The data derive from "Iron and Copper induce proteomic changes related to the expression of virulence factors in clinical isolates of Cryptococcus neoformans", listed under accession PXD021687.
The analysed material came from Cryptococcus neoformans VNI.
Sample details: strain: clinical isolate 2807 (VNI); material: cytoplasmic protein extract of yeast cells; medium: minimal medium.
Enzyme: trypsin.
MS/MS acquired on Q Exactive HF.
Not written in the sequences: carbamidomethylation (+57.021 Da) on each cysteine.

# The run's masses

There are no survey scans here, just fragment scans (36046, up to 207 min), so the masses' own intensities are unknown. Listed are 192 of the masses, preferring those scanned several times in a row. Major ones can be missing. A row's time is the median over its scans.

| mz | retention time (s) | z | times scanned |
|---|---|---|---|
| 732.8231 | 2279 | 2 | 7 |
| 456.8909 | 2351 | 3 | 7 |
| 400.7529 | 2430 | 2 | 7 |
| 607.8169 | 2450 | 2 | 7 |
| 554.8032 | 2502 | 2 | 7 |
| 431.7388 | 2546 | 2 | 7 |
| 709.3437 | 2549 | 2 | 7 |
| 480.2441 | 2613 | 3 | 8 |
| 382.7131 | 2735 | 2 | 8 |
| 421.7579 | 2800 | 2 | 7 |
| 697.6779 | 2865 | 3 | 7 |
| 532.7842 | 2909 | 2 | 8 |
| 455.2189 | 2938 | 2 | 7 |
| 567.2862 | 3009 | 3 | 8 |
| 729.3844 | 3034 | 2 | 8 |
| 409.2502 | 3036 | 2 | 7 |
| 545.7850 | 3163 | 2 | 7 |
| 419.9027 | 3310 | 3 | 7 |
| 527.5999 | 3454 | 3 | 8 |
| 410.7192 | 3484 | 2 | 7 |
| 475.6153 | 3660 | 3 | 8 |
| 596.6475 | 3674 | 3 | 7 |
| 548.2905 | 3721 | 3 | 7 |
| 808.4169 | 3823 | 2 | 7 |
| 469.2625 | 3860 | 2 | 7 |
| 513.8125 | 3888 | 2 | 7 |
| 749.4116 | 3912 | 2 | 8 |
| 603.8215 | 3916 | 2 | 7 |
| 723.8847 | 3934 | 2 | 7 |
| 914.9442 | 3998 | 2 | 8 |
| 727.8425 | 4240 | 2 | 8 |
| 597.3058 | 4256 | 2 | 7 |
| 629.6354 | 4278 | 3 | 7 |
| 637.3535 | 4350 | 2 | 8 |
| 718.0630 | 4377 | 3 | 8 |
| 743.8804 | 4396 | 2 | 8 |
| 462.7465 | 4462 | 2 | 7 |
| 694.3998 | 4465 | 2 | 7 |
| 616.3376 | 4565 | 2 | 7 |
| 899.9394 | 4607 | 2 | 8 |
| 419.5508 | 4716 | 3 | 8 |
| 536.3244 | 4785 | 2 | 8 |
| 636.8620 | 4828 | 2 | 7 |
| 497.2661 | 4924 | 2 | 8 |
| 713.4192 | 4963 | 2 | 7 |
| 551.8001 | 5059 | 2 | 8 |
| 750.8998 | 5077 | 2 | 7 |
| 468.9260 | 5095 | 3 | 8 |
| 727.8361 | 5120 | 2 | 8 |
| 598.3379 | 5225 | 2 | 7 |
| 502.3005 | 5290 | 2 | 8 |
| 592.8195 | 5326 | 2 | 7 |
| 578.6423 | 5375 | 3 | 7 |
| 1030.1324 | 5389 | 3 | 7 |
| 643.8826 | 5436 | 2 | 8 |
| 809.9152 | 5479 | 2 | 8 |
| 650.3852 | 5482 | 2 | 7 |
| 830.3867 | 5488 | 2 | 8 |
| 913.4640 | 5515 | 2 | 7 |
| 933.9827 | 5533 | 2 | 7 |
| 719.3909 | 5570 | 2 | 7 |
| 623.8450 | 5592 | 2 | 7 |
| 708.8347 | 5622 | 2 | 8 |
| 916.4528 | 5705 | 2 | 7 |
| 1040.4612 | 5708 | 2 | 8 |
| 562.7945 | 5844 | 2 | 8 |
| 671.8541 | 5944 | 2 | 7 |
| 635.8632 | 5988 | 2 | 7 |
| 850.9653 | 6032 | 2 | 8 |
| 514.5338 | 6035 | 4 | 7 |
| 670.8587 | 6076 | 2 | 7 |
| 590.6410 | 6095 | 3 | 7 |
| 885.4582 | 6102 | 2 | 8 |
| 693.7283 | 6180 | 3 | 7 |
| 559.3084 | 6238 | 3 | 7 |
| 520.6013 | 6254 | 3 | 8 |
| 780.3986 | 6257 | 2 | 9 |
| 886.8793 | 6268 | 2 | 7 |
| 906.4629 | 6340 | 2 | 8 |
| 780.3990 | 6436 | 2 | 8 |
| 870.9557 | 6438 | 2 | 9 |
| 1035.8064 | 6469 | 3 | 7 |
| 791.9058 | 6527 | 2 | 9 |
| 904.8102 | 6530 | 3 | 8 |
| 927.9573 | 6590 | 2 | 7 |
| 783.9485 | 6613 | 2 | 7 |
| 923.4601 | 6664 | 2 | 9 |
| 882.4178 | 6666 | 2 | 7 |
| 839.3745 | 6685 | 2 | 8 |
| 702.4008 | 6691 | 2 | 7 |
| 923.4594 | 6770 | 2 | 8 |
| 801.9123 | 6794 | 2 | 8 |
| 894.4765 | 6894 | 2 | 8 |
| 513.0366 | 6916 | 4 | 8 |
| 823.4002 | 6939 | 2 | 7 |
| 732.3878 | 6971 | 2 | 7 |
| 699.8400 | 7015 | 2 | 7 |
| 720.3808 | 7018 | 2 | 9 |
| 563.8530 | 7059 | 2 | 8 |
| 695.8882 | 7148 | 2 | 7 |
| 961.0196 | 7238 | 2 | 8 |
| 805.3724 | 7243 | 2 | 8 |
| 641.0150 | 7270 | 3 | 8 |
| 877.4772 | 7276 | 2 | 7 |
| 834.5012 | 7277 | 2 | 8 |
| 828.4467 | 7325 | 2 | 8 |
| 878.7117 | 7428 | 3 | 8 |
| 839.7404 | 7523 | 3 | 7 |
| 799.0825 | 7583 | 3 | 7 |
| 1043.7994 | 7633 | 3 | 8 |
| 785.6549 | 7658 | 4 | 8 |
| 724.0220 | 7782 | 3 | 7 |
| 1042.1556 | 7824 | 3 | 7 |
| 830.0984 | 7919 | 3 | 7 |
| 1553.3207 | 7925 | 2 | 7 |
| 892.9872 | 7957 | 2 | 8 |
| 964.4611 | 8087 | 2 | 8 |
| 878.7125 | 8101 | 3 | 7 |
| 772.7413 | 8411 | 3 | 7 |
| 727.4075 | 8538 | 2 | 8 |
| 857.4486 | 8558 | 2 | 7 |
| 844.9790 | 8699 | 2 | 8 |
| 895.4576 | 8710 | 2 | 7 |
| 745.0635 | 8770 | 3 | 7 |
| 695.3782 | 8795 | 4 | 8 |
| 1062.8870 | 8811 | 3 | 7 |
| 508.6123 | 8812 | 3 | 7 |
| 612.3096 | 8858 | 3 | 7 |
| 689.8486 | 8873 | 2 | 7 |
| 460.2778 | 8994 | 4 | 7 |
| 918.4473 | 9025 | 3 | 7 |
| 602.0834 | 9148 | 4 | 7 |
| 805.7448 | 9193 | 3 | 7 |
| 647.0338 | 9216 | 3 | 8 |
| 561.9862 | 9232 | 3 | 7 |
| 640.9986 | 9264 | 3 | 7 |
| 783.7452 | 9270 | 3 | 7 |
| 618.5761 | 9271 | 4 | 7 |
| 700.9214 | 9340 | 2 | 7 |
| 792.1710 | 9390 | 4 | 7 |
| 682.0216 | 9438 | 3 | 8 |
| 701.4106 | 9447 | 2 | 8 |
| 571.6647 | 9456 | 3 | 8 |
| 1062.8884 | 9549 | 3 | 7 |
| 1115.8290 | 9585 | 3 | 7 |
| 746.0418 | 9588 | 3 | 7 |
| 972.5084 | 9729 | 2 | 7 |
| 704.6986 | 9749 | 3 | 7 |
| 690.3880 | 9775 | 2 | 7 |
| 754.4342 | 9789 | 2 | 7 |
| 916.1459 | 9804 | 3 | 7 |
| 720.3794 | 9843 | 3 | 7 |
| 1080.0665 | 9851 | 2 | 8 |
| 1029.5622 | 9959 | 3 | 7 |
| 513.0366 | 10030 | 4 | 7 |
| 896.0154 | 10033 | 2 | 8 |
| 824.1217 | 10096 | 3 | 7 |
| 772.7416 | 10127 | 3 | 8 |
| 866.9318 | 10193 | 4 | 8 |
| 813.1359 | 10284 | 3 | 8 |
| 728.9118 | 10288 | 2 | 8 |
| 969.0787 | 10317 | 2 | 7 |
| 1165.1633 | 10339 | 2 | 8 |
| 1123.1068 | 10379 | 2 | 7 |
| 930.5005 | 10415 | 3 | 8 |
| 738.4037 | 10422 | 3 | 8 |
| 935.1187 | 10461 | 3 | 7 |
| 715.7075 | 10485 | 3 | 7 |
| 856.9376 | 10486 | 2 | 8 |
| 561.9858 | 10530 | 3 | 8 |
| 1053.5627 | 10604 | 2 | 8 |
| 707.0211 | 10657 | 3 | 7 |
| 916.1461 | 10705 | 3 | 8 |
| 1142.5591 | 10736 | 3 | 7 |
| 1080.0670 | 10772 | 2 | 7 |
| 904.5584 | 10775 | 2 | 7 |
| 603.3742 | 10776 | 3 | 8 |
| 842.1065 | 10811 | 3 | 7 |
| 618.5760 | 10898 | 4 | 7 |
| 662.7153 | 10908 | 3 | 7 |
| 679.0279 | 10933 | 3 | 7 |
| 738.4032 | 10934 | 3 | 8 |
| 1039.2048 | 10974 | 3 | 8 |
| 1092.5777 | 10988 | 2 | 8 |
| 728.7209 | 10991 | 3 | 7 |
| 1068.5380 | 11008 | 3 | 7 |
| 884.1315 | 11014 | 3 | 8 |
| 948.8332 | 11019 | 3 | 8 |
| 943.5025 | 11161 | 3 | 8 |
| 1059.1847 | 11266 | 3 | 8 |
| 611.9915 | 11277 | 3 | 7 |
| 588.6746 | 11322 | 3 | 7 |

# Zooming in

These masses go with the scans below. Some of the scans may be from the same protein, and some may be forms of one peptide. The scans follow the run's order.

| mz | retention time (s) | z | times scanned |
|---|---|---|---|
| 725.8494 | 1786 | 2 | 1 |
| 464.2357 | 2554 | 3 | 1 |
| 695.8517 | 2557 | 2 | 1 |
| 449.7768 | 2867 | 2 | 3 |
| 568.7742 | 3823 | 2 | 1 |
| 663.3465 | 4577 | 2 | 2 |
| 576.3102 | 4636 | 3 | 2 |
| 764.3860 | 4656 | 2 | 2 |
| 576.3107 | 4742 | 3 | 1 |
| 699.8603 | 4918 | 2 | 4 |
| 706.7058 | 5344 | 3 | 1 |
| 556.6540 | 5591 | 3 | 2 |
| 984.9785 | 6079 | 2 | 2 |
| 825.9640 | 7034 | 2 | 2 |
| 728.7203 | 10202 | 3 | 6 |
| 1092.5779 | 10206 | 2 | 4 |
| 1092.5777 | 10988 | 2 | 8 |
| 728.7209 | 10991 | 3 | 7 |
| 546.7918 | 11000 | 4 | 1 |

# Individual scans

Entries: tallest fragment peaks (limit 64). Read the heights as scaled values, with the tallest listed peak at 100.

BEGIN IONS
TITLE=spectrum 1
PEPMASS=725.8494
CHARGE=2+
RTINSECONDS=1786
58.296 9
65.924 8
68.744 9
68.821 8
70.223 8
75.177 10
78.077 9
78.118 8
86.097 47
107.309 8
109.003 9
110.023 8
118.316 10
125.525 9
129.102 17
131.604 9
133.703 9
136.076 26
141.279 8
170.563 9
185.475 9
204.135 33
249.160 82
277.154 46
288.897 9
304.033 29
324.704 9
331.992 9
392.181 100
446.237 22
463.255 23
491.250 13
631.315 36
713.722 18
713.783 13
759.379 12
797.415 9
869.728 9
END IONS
Candidate peptides:
1) LYDVNSQGQNQGK 99%
Fragment annotation:
L/I immonium: 86.10
y(1)-H2O: 129.10
Y immonium: 136.08
y(2): 204.14
a(2): 249.16
b(2): 277.15
b(3): 392.18
y(4): 446.24
a(4): 463.26
b(4): 491.25
y(6): 631.32
y(7): 759.38

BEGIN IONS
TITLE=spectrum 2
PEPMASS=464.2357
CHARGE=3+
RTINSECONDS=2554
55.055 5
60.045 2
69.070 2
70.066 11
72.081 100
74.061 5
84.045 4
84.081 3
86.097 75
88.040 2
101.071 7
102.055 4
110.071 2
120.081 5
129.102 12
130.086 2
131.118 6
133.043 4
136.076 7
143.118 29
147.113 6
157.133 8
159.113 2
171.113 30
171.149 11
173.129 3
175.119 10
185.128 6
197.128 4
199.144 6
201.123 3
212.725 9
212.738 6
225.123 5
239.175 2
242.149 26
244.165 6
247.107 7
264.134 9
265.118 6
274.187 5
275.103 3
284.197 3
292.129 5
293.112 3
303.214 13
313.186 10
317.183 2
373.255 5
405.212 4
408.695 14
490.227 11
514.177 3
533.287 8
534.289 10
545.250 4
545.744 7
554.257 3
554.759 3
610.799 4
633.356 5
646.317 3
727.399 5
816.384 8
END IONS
Candidate peptides:
1) VAIQYPGEDDKR 99%
Fragment annotation:
P immonium: 70.07
V immonium: 72.08
E-H2O immonium: 84.05
K-NH3 immonium: 84.08
L/I immonium: 86.10
D immonium: 88.04
Q immonium: 101.07
E immonium: 102.06
Y immonium: 136.08
a(2): 143.12
AI-CO internal: 157.13
b(2): 171.11
y(1): 175.12
AI internal: 185.13
IQ internal: 242.15
QY-CO internal: 264.13
b(3): 284.20
QY internal: 292.13
y(2): 303.21
AIQ internal: 313.19
IQY internal: 405.21
y(7)^2+: 408.70
y(8)^2+: 490.23
PGEDD internal: 514.18
y(9)-H2O^2+: 545.25
y(9)-NH3^2+: 545.74
y(9)^2+: 554.26
y(9)^2+ 13C: 554.76
y(10)^2+: 610.80
y(11)^2+: 646.32
y(7): 816.38

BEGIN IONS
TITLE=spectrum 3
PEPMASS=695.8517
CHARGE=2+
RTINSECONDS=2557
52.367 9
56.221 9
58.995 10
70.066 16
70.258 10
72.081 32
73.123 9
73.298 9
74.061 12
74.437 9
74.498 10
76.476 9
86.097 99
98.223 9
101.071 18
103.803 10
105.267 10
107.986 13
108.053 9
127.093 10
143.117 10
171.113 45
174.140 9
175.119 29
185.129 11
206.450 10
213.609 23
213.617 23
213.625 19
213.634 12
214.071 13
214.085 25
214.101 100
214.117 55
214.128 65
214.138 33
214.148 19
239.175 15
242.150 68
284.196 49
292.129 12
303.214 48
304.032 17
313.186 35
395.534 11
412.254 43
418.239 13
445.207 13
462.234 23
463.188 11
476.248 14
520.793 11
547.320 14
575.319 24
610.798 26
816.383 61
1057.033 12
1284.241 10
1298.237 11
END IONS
Same neutral mass as scan 2, at another charge and at about the same time. Recurring here: scan 2's b(2), b(3), y(1), y(2), y(7) and y(10)^2+.
Candidate peptides:
1) VAIQYPGEDDKR 99%
Fragment annotation:
P immonium: 70.07
V immonium: 72.08
L/I immonium: 86.10
Q immonium: 101.07
a(2): 143.12
b(2): 171.11
y(1): 175.12
b(3): 284.20
y(2): 303.21
AIQ internal: 313.19
b(4): 412.25
y(3): 418.24
AIQY internal: 476.25
a(5): 547.32
b(5): 575.32
y(10)^2+: 610.80
y(7): 816.38

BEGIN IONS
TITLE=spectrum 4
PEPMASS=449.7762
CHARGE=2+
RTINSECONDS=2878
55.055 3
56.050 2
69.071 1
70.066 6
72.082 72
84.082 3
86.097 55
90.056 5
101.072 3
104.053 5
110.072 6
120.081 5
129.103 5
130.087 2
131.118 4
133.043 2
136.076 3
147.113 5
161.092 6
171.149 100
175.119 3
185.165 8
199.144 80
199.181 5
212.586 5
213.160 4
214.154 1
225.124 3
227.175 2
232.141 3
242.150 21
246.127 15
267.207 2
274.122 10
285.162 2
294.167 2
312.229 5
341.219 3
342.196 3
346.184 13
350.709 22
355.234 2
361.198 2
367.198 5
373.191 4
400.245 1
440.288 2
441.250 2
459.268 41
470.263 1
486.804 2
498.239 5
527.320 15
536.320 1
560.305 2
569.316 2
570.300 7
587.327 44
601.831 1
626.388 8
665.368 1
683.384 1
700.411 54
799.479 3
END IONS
Candidate peptides:
1) VVIQLNGR 99%
Fragment annotation:
V immonium: 72.08
L/I immonium: 86.10
Q immonium: 101.07
a(2): 171.15
y(1): 175.12
VI-CO internal: 185.17
b(2): 199.14
VI internal: 213.16
IQ-CO internal: 214.15
y(2): 232.14
IQ internal: 242.15
y(5)^2+: 294.17
b(3): 312.23
VIQ internal: 341.22
y(6)-NH3^2+: 342.20
y(3): 346.18
y(6)^2+: 350.71
IQL internal: 355.23
y(7)^2+: 400.25
b(4): 440.29
y(4): 459.27
y(5)-NH3: 570.30
y(5): 587.33
y(6)-NH3: 683.38
y(6): 700.41
y(7): 799.48

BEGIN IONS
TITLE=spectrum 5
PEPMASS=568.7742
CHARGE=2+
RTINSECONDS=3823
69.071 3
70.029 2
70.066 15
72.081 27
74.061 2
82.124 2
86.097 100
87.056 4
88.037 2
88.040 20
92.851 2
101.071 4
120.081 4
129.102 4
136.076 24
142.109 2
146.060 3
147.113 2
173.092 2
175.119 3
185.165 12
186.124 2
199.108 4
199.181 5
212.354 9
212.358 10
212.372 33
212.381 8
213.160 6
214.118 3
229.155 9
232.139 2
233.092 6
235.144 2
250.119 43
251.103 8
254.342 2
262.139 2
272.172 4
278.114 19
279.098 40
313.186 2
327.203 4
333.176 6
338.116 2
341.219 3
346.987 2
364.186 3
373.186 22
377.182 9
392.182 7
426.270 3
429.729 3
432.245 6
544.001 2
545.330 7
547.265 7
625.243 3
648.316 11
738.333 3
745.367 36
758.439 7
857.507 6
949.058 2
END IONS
Candidate peptides:
1) YDIPTGSMPR 99%
Fragment annotation:
P immonium: 70.07
T immonium: 74.06
L/I immonium: 86.10
D immonium: 88.04
Y immonium: 136.08
y(1): 175.12
PT internal: 199.11
a(2): 251.10
y(2): 272.17
b(2): 279.10
a(3): 364.19
y(7)^2+: 373.19
b(3): 392.18
y(8)^2+: 429.73
y(5): 547.27
y(6): 648.32
y(7): 745.37
Apparently also in the isolation window: NYVNVIVADK/2 at m/z 567.81, with y(1) 147.11, y(2) 262.14, b(2) 278.11, y(3) 333.18, b(3) 377.18, y(4) 432.25, y(5) 545.33, y(7) 758.44, y(8) 857.51

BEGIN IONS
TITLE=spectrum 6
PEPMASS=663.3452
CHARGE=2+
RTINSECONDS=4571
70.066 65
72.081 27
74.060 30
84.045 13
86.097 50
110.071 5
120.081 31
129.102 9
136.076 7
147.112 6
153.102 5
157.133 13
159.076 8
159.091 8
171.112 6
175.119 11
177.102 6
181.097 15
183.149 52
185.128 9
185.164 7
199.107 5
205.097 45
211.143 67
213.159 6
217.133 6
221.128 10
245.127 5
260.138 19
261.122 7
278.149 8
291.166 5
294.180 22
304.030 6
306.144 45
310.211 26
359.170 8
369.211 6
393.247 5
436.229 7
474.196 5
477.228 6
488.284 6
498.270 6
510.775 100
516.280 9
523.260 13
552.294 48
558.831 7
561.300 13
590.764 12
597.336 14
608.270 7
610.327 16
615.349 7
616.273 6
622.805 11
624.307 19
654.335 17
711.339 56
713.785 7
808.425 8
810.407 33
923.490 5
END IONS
Candidate peptides:
1) FGTPIVSTSFNR 99%
Fragment annotation:
P immonium: 70.07
V immonium: 72.08
T immonium: 74.06
L/I immonium: 86.10
F immonium: 120.08
GT internal: 159.08
TP-CO internal: 171.11
y(1): 175.12
a(2): 177.10
TP-H2O internal: 181.10
PI-CO internal: 183.15
IV-CO internal: 185.16
TP internal: 199.11
b(2): 205.10
PI internal: 211.14
IV internal: 213.16
a(3): 278.15
b(3): 306.14
PIV internal: 310.21
GTPI internal: 369.21
y(3): 436.23
a(5): 488.28
b(5)-H2O: 498.27
y(9)^2+: 510.78
b(5): 516.28
y(4): 523.26
y(10)-H2O^2+: 552.29
y(10)^2+: 561.30
b(6)-H2O: 597.34
b(6): 615.35
y(5): 624.31
parent-H2O^2+: 654.34
y(6): 711.34
y(7): 810.41
y(8): 923.49
Apparently also in the isolation window: QRPLDPTPFNDVMADGSK/3 at m/z 663.32, with y(1) 147.11, y(3) 291.17, y(5) 477.23, y(6) 608.27, b(5) 610.33, b(7) 808.43

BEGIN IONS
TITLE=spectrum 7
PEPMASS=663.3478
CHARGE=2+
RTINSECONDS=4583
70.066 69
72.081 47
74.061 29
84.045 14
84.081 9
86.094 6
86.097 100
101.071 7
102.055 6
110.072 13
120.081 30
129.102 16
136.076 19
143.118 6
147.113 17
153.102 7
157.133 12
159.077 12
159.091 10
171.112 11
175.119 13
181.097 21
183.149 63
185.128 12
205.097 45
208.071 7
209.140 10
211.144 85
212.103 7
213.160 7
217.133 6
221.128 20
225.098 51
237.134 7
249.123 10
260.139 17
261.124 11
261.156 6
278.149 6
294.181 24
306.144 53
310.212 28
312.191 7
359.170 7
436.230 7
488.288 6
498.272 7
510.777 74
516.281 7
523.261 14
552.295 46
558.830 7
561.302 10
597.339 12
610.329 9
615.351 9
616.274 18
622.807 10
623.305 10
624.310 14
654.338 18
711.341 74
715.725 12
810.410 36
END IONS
Same precursor as scan 6 and at about the same time. Shared peaks include scan 6's y(1), y(3), y(4), y(5), y(6), y(7), y(9)^2+ and y(10)^2+.
Candidate peptides:
1) FGTPIVSTSFNR 99%
Fragment annotation:
P immonium: 70.07
V immonium: 72.08
T immonium: 74.06
L/I immonium: 86.10
F immonium: 120.08
GT internal: 159.08
y(1): 175.12
PI-CO internal: 183.15
b(2): 205.10
PI internal: 211.14
IV internal: 213.16
a(3): 278.15
TPI-H2O internal: 294.18
b(3): 306.14
PIV internal: 310.21
TPI internal: 312.19
y(3): 436.23
a(5): 488.29
b(5)-H2O: 498.27
y(9)^2+: 510.78
b(5): 516.28
y(4): 523.26
y(10)-H2O^2+: 552.30
y(10)^2+: 561.30
b(6)-H2O: 597.34
b(6): 615.35
y(5): 624.31
parent-H2O^2+: 654.34
y(6): 711.34
y(7): 810.41

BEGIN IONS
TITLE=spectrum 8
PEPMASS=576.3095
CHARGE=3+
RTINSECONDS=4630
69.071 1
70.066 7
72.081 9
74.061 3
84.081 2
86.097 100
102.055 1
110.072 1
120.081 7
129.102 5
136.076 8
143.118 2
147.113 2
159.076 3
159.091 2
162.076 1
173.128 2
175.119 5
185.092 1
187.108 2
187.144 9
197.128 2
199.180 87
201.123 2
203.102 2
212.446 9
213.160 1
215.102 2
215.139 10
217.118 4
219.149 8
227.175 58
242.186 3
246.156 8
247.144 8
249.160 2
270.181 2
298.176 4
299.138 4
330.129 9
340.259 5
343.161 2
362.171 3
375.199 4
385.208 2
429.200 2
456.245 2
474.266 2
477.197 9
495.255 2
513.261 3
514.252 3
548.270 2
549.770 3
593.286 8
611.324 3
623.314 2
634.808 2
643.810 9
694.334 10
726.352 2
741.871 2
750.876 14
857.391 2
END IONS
Candidate peptides:
1) IILTTSAGIMDHVEAR 99%
Fragment annotation:
V immonium: 72.08
T immonium: 74.06
L/I immonium: 86.10
E immonium: 102.06
H immonium: 110.07
SA internal: 159.08
y(1): 175.12
TT-H2O internal: 185.09
LT-CO internal: 187.14
LT-H2O internal: 197.13
a(2): 199.18
TT internal: 203.10
LT internal: 215.14
b(2): 227.18
y(2): 246.16
b(3): 340.26
y(3): 375.20
y(7)^2+: 429.20
y(4): 474.27
y(9)^2+: 514.25
y(10)^2+: 549.77
y(11)^2+: 593.29
y(5): 611.32
y(12)-H2O^2+: 634.81
y(12)^2+: 643.81
y(13)^2+: 694.33
y(6): 726.35
y(14)-H2O^2+: 741.87
y(14)^2+: 750.88
y(7): 857.39

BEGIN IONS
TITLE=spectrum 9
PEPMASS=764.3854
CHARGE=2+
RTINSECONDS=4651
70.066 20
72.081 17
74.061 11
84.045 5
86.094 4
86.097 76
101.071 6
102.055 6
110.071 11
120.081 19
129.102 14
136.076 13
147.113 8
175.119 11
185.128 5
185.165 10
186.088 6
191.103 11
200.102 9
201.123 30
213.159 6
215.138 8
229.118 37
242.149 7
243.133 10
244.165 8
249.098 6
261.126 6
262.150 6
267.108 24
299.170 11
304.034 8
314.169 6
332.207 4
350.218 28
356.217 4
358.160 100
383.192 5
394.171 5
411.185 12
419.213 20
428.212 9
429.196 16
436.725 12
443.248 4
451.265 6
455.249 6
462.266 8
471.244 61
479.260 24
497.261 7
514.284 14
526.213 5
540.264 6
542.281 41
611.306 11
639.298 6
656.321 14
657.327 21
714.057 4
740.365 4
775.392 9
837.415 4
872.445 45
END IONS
Candidate peptides:
1) DIELANPPTDSISR 99%
Fragment annotation:
P immonium: 70.07
T immonium: 74.06
E-H2O immonium: 84.05
L/I immonium: 86.10
E immonium: 102.06
y(1): 175.12
LA internal: 185.13
AN internal: 186.09
a(2): 201.12
IE-CO internal: 215.14
b(2): 229.12
IE internal: 243.13
y(2): 262.15
LAN internal: 299.17
ELA internal: 314.17
IEL internal: 356.22
b(3): 358.16
PPTD internal: 411.19
y(8)-NH3^2+: 428.21
y(8)^2+: 436.73
a(4): 443.25
y(4): 462.27
b(4): 471.24
a(5): 514.28
b(5): 542.28
PPTDSI internal: 611.31
b(6)-NH3: 639.30
b(6): 656.32
y(7): 775.39
y(8): 872.45

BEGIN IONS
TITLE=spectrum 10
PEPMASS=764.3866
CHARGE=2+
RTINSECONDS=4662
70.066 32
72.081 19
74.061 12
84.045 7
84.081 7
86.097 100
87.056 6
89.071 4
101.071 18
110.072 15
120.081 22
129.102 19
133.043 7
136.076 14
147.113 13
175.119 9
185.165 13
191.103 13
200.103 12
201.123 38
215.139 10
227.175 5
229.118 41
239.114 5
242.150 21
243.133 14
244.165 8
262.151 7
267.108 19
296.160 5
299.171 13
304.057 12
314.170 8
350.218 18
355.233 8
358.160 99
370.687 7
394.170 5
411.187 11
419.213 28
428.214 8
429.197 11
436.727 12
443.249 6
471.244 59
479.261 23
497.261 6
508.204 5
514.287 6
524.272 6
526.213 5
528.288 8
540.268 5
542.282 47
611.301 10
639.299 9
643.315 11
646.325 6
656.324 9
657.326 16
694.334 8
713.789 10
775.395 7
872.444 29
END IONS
The same precursor as scan 9 and at about the same time. Shared peaks include scan 9's b(4), b(5), b(6), y(1), y(2), y(7), y(8) and y(8)^2+.
Candidate peptides:
1) DIELANPPTDSISR 99%
Fragment annotation:
P immonium: 70.07
T immonium: 74.06
E-H2O immonium: 84.05
L/I immonium: 86.10
N immonium: 87.06
y(1): 175.12
a(2): 201.12
IE-CO internal: 215.14
b(2): 229.12
IE internal: 243.13
y(2): 262.15
PPT internal: 296.16
LAN internal: 299.17
ELA internal: 314.17
b(3): 358.16
PPTD internal: 411.19
y(8)-NH3^2+: 428.21
y(8)^2+: 436.73
a(4): 443.25
b(4): 471.24
a(5): 514.29
b(5)-H2O: 524.27
b(5): 542.28
PPTDSI internal: 611.30
b(6)-NH3: 639.30
b(6): 656.32
y(7): 775.40
y(8): 872.44

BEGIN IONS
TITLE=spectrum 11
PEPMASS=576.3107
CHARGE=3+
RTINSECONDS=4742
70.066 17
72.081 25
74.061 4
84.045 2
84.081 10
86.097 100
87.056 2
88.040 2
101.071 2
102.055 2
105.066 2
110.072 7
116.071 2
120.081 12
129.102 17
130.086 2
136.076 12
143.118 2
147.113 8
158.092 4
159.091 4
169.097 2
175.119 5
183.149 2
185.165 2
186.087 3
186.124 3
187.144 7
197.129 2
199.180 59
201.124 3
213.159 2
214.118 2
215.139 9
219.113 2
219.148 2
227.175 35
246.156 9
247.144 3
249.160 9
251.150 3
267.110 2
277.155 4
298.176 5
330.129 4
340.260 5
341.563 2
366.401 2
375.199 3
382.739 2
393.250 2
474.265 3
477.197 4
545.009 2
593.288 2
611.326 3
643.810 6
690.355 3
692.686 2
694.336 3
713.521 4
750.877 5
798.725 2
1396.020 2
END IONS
The same precursor as scan 8, but 2 min later. Recurring here: that scan's y(2), y(3), y(4), y(5), y(11)^2+, y(12)^2+, y(13)^2+ and y(14)^2+.
Candidate peptides:
1) IILTTSAGIMDHVEAR 99%
Fragment annotation:
V immonium: 72.08
T immonium: 74.06
E-H2O immonium: 84.05
L/I immonium: 86.10
D immonium: 88.04
E immonium: 102.06
H immonium: 110.07
y(1)-NH3: 158.09
y(1): 175.12
LT-CO internal: 187.14
LT-H2O internal: 197.13
a(2): 199.18
LT internal: 215.14
b(2): 227.18
y(2): 246.16
b(3): 340.26
y(3): 375.20
y(4): 474.27
y(11)^2+: 593.29
y(5): 611.33
y(12)^2+: 643.81
y(13)^2+: 694.34
y(14)^2+: 750.88

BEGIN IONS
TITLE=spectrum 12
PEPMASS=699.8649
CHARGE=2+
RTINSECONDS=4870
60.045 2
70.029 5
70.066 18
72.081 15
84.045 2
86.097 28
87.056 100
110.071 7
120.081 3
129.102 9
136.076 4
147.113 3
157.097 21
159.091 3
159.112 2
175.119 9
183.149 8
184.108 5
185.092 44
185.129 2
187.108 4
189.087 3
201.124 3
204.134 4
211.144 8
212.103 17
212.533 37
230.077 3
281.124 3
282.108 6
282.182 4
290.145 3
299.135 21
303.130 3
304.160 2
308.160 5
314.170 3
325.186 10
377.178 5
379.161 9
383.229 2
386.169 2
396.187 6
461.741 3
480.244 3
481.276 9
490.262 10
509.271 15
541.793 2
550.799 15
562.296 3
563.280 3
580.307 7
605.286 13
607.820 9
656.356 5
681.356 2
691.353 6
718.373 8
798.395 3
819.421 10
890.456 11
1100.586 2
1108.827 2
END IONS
Candidate peptides:
1) SPNPIATIDLSDR 99%
Fragment annotation:
a(1): 60.05
P immonium: 70.07
L/I immonium: 86.10
N immonium: 87.06
a(2): 157.10
y(1): 175.12
PI-CO internal: 183.15
PN-CO internal: 184.11
b(2): 185.09
IA internal: 185.13
LS internal: 201.12
PI internal: 211.14
PN internal: 212.10
b(3)-H2O: 281.12
b(3)-NH3: 282.11
PIA internal: 282.18
y(2): 290.15
b(3): 299.14
NPI internal: 325.19
y(3): 377.18
b(4)-NH3: 379.16
PIAT internal: 383.23
b(4): 396.19
a(5): 481.28
y(4): 490.26
b(5): 509.27
y(10)-H2O^2+: 541.79
y(10)^2+: 550.80
b(6)-H2O: 562.30
b(6)-NH3: 563.28
b(6): 580.31
y(5): 605.29
y(11)^2+: 607.82
b(7): 681.36
parent-NH3^2+: 691.35
y(6): 718.37
y(7): 819.42
y(8): 890.46
y(10): 1100.59

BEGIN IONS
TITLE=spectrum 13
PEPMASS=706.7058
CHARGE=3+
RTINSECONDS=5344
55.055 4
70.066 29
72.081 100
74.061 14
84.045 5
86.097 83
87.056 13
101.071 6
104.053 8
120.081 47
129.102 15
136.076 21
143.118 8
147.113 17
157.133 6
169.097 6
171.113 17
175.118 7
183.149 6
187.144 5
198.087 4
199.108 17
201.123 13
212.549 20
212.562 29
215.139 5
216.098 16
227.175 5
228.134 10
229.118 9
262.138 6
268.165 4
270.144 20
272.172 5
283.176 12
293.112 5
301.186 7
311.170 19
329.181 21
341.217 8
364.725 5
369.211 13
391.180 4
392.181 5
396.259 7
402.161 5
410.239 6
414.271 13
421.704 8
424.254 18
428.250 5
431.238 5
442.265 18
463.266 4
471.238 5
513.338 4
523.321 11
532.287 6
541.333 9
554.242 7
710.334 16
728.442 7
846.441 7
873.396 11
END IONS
Candidate peptides:
1) TPAVSGSQNVFAINSLTFHK 90%
Fragment annotation:
P immonium: 70.07
V immonium: 72.08
y(1)^2+: 74.06
Q-NH3 immonium: 84.05
L/I immonium: 86.10
N immonium: 87.06
Q immonium: 101.07
F immonium: 120.08
y(1)-H2O: 129.10
y(1): 147.11
PA internal: 169.10
a(2): 171.11
LT-CO internal: 187.14
b(2): 199.11
SL internal: 201.12
LT internal: 215.14
IN internal: 228.13
PAV internal: 268.17
b(3): 270.14
a(4): 341.22
b(4): 369.21
INSL internal: 428.25
y(3): 431.24
y(4): 532.29
y(7): 846.44
Apparently also in the isolation window: GGTLLVYGVYEDK/2 at m/z 707.37, with b(3) 216.10, y(2) 262.14, b(4) 329.18, y(3) 391.18, b(5) 442.27, b(6) 541.33, y(4) 554.24, y(6) 710.33, y(7) 873.40

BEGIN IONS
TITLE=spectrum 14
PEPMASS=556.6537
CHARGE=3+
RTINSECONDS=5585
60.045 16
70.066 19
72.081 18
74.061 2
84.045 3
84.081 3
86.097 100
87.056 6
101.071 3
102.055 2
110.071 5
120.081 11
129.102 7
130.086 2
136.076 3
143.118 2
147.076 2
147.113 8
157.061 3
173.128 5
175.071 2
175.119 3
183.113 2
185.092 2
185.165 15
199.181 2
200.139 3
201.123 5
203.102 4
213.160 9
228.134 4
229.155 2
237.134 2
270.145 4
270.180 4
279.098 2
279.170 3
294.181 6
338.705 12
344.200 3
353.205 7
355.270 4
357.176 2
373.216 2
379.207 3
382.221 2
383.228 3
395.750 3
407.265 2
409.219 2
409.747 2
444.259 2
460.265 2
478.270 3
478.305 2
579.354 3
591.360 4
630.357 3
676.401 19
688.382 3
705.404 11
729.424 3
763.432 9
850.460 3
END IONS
Candidate peptides:
1) QLHVINLSSPTAIFK 99%
Fragment annotation:
S immonium: 60.05
P immonium: 70.07
V immonium: 72.08
y(1)^2+: 74.06
Q-NH3 immonium: 84.05
K-NH3 immonium: 84.08
L/I immonium: 86.10
N immonium: 87.06
a(1): 101.07
H immonium: 110.07
F immonium: 120.08
y(1)-H2O: 129.10
y(1)-NH3: 130.09
SS-CO internal: 147.08
y(1): 147.11
SS-H2O internal: 157.06
LS-CO internal: 173.13
SS internal: 175.07
LS-H2O internal: 183.11
SP internal: 185.09
VI-CO internal: 185.17
IN-CO internal: 200.14
LS internal: 201.12
VI internal: 213.16
IN internal: 228.13
HV internal: 237.13
PTA internal: 270.15
y(2): 294.18
y(6)^2+: 338.71
b(6)-H2O^2+: 344.20
b(6)^2+: 353.21
SPTA internal: 357.18
y(7)-H2O^2+: 373.22
b(3): 379.21
y(7)^2+: 382.22
PTAI internal: 383.23
y(3): 407.27
b(7)^2+: 409.75
b(8)-H2O^2+: 444.26
b(4)-H2O: 460.27
y(4): 478.31
y(5): 579.35
b(5): 591.36
y(6): 676.40
b(6)-NH3: 688.38
b(6): 705.40
y(7): 763.43
y(8): 850.46

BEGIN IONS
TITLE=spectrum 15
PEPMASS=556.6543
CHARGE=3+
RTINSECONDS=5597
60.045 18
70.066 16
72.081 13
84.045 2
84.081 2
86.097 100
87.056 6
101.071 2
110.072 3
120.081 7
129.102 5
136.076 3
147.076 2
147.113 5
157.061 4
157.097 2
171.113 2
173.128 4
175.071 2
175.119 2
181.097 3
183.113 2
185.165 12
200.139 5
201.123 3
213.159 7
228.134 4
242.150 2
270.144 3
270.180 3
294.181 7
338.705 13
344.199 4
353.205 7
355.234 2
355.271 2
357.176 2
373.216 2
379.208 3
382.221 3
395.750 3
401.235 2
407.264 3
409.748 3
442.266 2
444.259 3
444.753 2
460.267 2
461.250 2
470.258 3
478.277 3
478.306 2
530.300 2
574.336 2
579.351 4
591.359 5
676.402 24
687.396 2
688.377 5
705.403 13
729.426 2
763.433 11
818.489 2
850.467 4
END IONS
The same precursor as scan 14 and at about the same time. The peaks in common include that scan's y(3), y(4), y(5), y(6), y(6)^2+, y(7), y(7)^2+ and y(8).
Candidate peptides:
1) QLHVINLSSPTAIFK 99%
Fragment annotation:
S immonium: 60.05
P immonium: 70.07
V immonium: 72.08
Q-NH3 immonium: 84.05
K-NH3 immonium: 84.08
L/I immonium: 86.10
N immonium: 87.06
a(1): 101.07
H immonium: 110.07
F immonium: 120.08
y(1)-H2O: 129.10
SS-CO internal: 147.08
y(1): 147.11
SS-H2O internal: 157.06
LS-CO internal: 173.13
SS internal: 175.07
LS-H2O internal: 183.11
VI-CO internal: 185.17
IN-CO internal: 200.14
LS internal: 201.12
VI internal: 213.16
IN internal: 228.13
b(2): 242.15
PTA internal: 270.14
y(2): 294.18
y(6)^2+: 338.71
b(6)-H2O^2+: 344.20
b(6)^2+: 353.21
SPTA internal: 357.18
y(7)-H2O^2+: 373.22
b(3): 379.21
y(7)^2+: 382.22
b(7)-NH3^2+: 401.24
y(3): 407.26
b(7)^2+: 409.75
b(8)-H2O^2+: 444.26
b(8)-NH3^2+: 444.75
b(4)-H2O: 460.27
b(4)-NH3: 461.25
b(4): 478.28
y(4): 478.31
y(10)-H2O^2+: 530.30
b(5)-NH3: 574.34
y(5): 579.35
b(5): 591.36
y(6): 676.40
b(6)-H2O: 687.40
b(6)-NH3: 688.38
b(6): 705.40
y(7): 763.43
b(7): 818.49
y(8): 850.47

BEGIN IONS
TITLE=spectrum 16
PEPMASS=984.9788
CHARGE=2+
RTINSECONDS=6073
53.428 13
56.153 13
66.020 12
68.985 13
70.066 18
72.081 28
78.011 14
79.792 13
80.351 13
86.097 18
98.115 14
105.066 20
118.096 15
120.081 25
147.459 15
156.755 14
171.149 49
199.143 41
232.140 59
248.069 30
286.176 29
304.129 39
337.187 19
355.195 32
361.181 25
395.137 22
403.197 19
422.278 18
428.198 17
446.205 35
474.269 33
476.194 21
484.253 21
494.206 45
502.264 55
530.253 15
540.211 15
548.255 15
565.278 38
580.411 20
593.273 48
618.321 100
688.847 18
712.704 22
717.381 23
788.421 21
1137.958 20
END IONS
Candidate peptides:
1) VVSCFPTGDAFAVGSIEGR 99%
Fragment annotation:
P immonium: 70.07
V immonium: 72.08
L/I immonium: 86.10
F immonium: 120.08
a(2): 171.15
b(2): 199.14
y(2): 232.14
SC internal: 248.07
b(3): 286.18
y(3): 361.18
SCF internal: 395.14
FPTG internal: 403.20
b(4)-H2O: 428.20
b(4): 446.21
y(4): 474.27
VSCF internal: 494.21
a(5): 565.28
b(5): 593.27
y(6): 618.32
y(14)^2+: 688.85
y(7): 717.38
y(8): 788.42

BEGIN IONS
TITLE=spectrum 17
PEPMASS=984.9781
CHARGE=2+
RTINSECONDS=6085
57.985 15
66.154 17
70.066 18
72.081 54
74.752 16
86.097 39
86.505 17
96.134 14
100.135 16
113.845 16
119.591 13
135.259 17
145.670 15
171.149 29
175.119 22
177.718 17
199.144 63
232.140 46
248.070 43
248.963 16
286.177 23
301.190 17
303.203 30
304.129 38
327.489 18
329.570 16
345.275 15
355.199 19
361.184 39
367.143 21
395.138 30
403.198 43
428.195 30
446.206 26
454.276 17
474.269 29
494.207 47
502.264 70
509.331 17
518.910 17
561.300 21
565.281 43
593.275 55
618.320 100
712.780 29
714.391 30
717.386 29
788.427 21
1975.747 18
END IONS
The same precursor as scan 16 and at about the same time. Shared peaks include scan 16's b(4), b(5), y(2), y(3), y(4), y(6), y(7) and y(8).
Candidate peptides:
1) VVSCFPTGDAFAVGSIEGR 99%
Fragment annotation:
P immonium: 70.07
V immonium: 72.08
L/I immonium: 86.10
a(2): 171.15
y(1): 175.12
b(2): 199.14
y(2): 232.14
SC internal: 248.07
b(3): 286.18
y(3): 361.18
SCF internal: 395.14
FPTG internal: 403.20
b(4)-H2O: 428.20
b(4): 446.21
y(4): 474.27
VSCF internal: 494.21
y(5): 561.30
a(5): 565.28
b(5): 593.28
y(6): 618.32
y(7): 717.39
y(8): 788.43

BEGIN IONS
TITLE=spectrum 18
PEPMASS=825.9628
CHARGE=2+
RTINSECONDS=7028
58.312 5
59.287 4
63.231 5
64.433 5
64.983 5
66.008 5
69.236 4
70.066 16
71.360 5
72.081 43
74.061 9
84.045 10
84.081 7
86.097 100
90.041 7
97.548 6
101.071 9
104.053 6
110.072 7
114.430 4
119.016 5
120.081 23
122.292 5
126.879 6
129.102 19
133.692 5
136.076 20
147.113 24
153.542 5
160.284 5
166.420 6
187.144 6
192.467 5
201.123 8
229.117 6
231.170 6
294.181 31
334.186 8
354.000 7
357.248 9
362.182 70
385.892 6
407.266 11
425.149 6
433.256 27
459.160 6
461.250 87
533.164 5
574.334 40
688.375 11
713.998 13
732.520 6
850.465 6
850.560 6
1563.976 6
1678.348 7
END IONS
Compared with scan 14, this peptide measures about 17.03 Da lighter. The peaks in common include that scan's y(1), y(2), y(3) and y(8). Shifted by that mass: that scan's b(3) to 362.18, b(5) to 574.33, b(6) to 688.38.
Candidate peptides:
1) (pyro)-QLHVINLSSPTAIFK 99%
Fragment annotation:
P immonium: 70.07
V immonium: 72.08
T immonium: 74.06
a(1): 84.05
K-NH3 immonium: 84.08
L/I immonium: 86.10
Q immonium: 101.07
H immonium: 110.07
F immonium: 120.08
y(1)-H2O: 129.10
y(1): 147.11
LS internal: 201.12
y(2): 294.18
a(3): 334.19
b(3): 362.18
y(3): 407.27
a(4): 433.26
b(4): 461.25
b(5): 574.33
b(6): 688.38
y(8): 850.47

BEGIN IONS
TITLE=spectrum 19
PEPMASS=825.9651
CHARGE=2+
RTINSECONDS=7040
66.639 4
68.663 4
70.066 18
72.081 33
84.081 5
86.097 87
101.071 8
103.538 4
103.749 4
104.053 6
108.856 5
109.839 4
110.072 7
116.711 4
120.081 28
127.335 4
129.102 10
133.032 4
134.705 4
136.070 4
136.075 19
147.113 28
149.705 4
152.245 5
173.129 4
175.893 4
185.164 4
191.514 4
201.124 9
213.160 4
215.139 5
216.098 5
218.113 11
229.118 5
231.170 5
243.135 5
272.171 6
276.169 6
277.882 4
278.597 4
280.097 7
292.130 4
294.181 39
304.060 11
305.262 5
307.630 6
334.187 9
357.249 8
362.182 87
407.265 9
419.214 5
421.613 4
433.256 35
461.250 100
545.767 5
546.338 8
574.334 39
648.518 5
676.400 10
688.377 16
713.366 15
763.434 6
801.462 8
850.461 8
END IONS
Same precursor as scan 18 and at about the same time. Shared peaks include scan 18's b(3), b(4), b(5), b(6), y(1), y(2), y(3) and y(8).
Candidate peptides:
1) (pyro)-QLHVINLSSPTAIFK 99%
Fragment annotation:
P immonium: 70.07
V immonium: 72.08
K-NH3 immonium: 84.08
L/I immonium: 86.10
Q immonium: 101.07
H immonium: 110.07
F immonium: 120.08
y(1)-H2O: 129.10
y(1): 147.11
LS-CO internal: 173.13
VI-CO internal: 185.16
LS internal: 201.12
VI internal: 213.16
y(2)-H2O: 276.17
y(2): 294.18
a(3): 334.19
b(3): 362.18
y(3): 407.27
a(4): 433.26
b(4): 461.25
a(5): 546.34
b(5): 574.33
y(6): 676.40
b(6): 688.38
y(7): 763.43
b(7): 801.46
y(8): 850.46

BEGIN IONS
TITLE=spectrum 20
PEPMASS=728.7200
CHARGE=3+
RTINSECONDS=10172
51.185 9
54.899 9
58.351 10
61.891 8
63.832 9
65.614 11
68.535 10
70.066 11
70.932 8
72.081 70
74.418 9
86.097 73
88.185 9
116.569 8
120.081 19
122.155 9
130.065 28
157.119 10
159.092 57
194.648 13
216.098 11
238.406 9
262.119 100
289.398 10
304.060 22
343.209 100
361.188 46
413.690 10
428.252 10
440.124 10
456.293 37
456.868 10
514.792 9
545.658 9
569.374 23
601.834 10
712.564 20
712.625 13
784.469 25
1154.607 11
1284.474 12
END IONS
Candidate peptides:
1) FNVPVDSIENWVSQLLPAR 90%
Fragment annotation:
P immonium: 70.07
V immonium: 72.08
L/I immonium: 86.10
F immonium: 120.08
W immonium: 159.09
SQ internal: 216.10
b(2): 262.12
y(3): 343.21
b(3): 361.19
VSQL internal: 428.25
y(4): 456.29
y(5): 569.37
y(7): 784.47

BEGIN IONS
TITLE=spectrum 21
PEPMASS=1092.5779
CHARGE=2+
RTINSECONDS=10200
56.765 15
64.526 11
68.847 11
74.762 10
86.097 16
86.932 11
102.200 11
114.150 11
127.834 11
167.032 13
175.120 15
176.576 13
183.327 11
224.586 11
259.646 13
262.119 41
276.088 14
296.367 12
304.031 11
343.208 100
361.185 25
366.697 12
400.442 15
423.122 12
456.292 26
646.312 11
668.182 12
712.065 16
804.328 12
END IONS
Same neutral mass as scan 20, at another charge and at about the same time. Shared peaks include scan 20's b(2), b(3), y(3) and y(4).
Candidate peptides:
1) FNVPVDSIENWVSQLLPAR 90%
Fragment annotation:
L/I immonium: 86.10
y(1): 175.12
b(2): 262.12
y(3): 343.21
b(3): 361.19
y(4): 456.29

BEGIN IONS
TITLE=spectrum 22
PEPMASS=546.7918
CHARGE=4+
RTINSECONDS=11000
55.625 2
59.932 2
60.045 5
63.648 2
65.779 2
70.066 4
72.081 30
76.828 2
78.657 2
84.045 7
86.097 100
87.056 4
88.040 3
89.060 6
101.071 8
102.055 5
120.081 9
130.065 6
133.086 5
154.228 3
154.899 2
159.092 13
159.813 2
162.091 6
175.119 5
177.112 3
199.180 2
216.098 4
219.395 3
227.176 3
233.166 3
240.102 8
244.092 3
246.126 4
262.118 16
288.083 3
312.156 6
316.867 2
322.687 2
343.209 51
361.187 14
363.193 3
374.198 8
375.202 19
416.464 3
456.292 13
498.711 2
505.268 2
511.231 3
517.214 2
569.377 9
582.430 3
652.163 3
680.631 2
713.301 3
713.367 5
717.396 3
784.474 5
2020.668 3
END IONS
The same neutral mass as scan 20, in a different charge state, but 14 min later. The peaks in common include that scan's b(2), b(3), y(3), y(4), y(5) and y(7).
Candidate peptides:
1) FNVPVDSIENWVSQLLPAR 90%
Fragment annotation:
S immonium: 60.05
P immonium: 70.07
V immonium: 72.08
E-H2O immonium: 84.05
L/I immonium: 86.10
N immonium: 87.06
D immonium: 88.04
Q immonium: 101.07
E immonium: 102.06
F immonium: 120.08
W immonium: 159.09
y(1): 175.12
LL-CO internal: 199.18
SQ internal: 216.10
LL internal: 227.18
EN internal: 244.09
b(2): 262.12
PVD internal: 312.16
y(3): 343.21
b(3): 361.19
y(4): 456.29
y(5): 569.38
y(7): 784.47

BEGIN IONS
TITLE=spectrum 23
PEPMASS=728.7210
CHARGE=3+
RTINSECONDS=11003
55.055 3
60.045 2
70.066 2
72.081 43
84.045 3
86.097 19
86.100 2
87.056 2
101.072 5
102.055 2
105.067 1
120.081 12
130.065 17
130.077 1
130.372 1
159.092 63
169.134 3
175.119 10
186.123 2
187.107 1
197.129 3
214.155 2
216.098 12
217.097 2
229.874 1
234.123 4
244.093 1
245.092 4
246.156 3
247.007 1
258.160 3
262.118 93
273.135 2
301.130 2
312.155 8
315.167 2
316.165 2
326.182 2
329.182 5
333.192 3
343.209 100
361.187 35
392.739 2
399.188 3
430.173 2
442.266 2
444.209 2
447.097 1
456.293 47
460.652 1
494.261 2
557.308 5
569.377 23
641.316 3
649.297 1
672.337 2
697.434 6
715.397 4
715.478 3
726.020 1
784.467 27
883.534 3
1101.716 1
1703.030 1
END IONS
The same neutral mass as scan 21, at another charge, but 13 min later. Recurring here: scan 21's b(2), b(3), y(1), y(3) and y(4).
Candidate peptides:
1) FNVPVDSIENWVSQLLPAR 99%
Fragment annotation:
S immonium: 60.05
P immonium: 70.07
V immonium: 72.08
E-H2O immonium: 84.05
L/I immonium: 86.10
N immonium: 87.06
Q immonium: 101.07
E immonium: 102.06
F immonium: 120.08
W immonium: 159.09
VP-CO internal: 169.13
y(1): 175.12
VS internal: 187.11
VP internal: 197.13
SQ internal: 216.10
a(2): 234.12
EN internal: 244.09
b(2)-NH3: 245.09
y(2): 246.16
b(2): 262.12
NW-CO internal: 273.14
NW internal: 301.13
PVD internal: 312.16
VSQ internal: 315.17
y(3)-NH3: 326.18
SQL internal: 329.18
a(3): 333.19
y(3): 343.21
b(3): 361.19
y(7)^2+: 392.74
PVDS internal: 399.19
ENW internal: 430.17
SQLL internal: 442.27
SIEN internal: 444.21
y(4): 456.29
b(5): 557.31
y(5): 569.38
PVDSIE internal: 641.32
b(6): 672.34
y(6): 697.43
y(7): 784.47
y(8): 883.53

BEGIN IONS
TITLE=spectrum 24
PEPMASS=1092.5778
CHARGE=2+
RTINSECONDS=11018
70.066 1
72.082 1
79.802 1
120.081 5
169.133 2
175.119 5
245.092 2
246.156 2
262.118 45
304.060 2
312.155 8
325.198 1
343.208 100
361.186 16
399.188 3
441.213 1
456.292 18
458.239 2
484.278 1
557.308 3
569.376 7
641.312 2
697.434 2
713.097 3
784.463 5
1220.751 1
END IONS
The same neutral mass as scan 23, in a different charge state and at about the same time. Shared peaks include scan 23's b(5), y(1), y(2), y(3), y(4), y(5), y(6) and y(7).
Candidate peptides:
1) FNVPVDSIENWVSQLLPAR 99%
Fragment annotation:
P immonium: 70.07
V immonium: 72.08
F immonium: 120.08
y(1): 175.12
b(2)-NH3: 245.09
y(2): 246.16
b(2): 262.12
PVD internal: 312.16
y(3)-H2O: 325.20
y(3): 343.21
b(3): 361.19
PVDS internal: 399.19
b(4)-NH3: 441.21
y(4): 456.29
b(4): 458.24
b(5): 557.31
y(5): 569.38
PVDSIE internal: 641.31
y(6): 697.43
y(7): 784.46

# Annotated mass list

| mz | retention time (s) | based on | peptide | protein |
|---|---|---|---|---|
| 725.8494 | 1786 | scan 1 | LYDVNSQGQNQGK | mRNA export factor (J9VY13) |
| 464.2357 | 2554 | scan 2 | VAIQYPGEDDKR | mRNA export factor (J9VY13) |
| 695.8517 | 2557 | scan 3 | VAIQYPGEDDKR | mRNA export factor (J9VY13) |
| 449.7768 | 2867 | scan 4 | VVIQLNGR | Small subunit ribosomal protein S22-A (J9VXK6) |
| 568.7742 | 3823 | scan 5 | YDIPTGSMPR | mRNA export factor (J9VY13) |
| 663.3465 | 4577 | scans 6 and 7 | FGTPIVSTSFNR | mRNA export factor (J9VY13) |
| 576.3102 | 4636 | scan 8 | IILTTSAGIMDHVEAR | Small subunit ribosomal protein S22-A (J9VXK6) |
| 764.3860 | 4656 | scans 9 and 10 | DIELANPPTDSISR | mRNA export factor (J9VY13) |
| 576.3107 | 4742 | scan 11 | IILTTSAGIMDHVEAR | Small subunit ribosomal protein S22-A (J9VXK6) |
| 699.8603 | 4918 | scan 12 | SPNPIATIDLSDR | mRNA export factor (J9VY13) |
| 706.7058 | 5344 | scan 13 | TPAVSGSQNVFAINSLTFHK | mRNA export factor (J9VY13) |
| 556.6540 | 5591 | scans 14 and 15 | QLHVINLSSPTAIFK | mRNA export factor (J9VY13) |
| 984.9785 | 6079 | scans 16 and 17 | VVSCFPTGDAFAVGSIEGR | mRNA export factor (J9VY13) |
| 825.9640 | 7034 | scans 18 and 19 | (pyro)-QLHVINLSSPTAIFK | mRNA export factor (J9VY13) |
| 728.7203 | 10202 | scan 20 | FNVPVDSIENWVSQLLPAR | Small subunit ribosomal protein S22-A (J9VXK6) |
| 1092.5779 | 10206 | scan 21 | FNVPVDSIENWVSQLLPAR | Small subunit ribosomal protein S22-A (J9VXK6) |
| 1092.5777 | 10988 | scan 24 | FNVPVDSIENWVSQLLPAR | Small subunit ribosomal protein S22-A (J9VXK6) |
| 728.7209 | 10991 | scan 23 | FNVPVDSIENWVSQLLPAR | Small subunit ribosomal protein S22-A (J9VXK6) |
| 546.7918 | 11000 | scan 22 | FNVPVDSIENWVSQLLPAR | Small subunit ribosomal protein S22-A (J9VXK6) |

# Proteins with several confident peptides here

- Scans 1, 2, 3, 5, 6, 7, 9, 10, 12, 13, 14, 15, 16, 17, 18 and 19: 9 peptides of mRNA export factor (CNAG_06077, J9VY13). These scans cover residues 11-24, 45-57, 138-150, 169-183, 195-225, 234-263 and 308-319 of its 366 residues.
- Scans 4, 8, 11, 20, 21, 22, 23 and 24: 3 peptides of Small subunit ribosomal protein S22-A (CNAG_01951, J9VXK6). These scans cover residues 61-68, 79-97 and 102-117 of its 130 residues.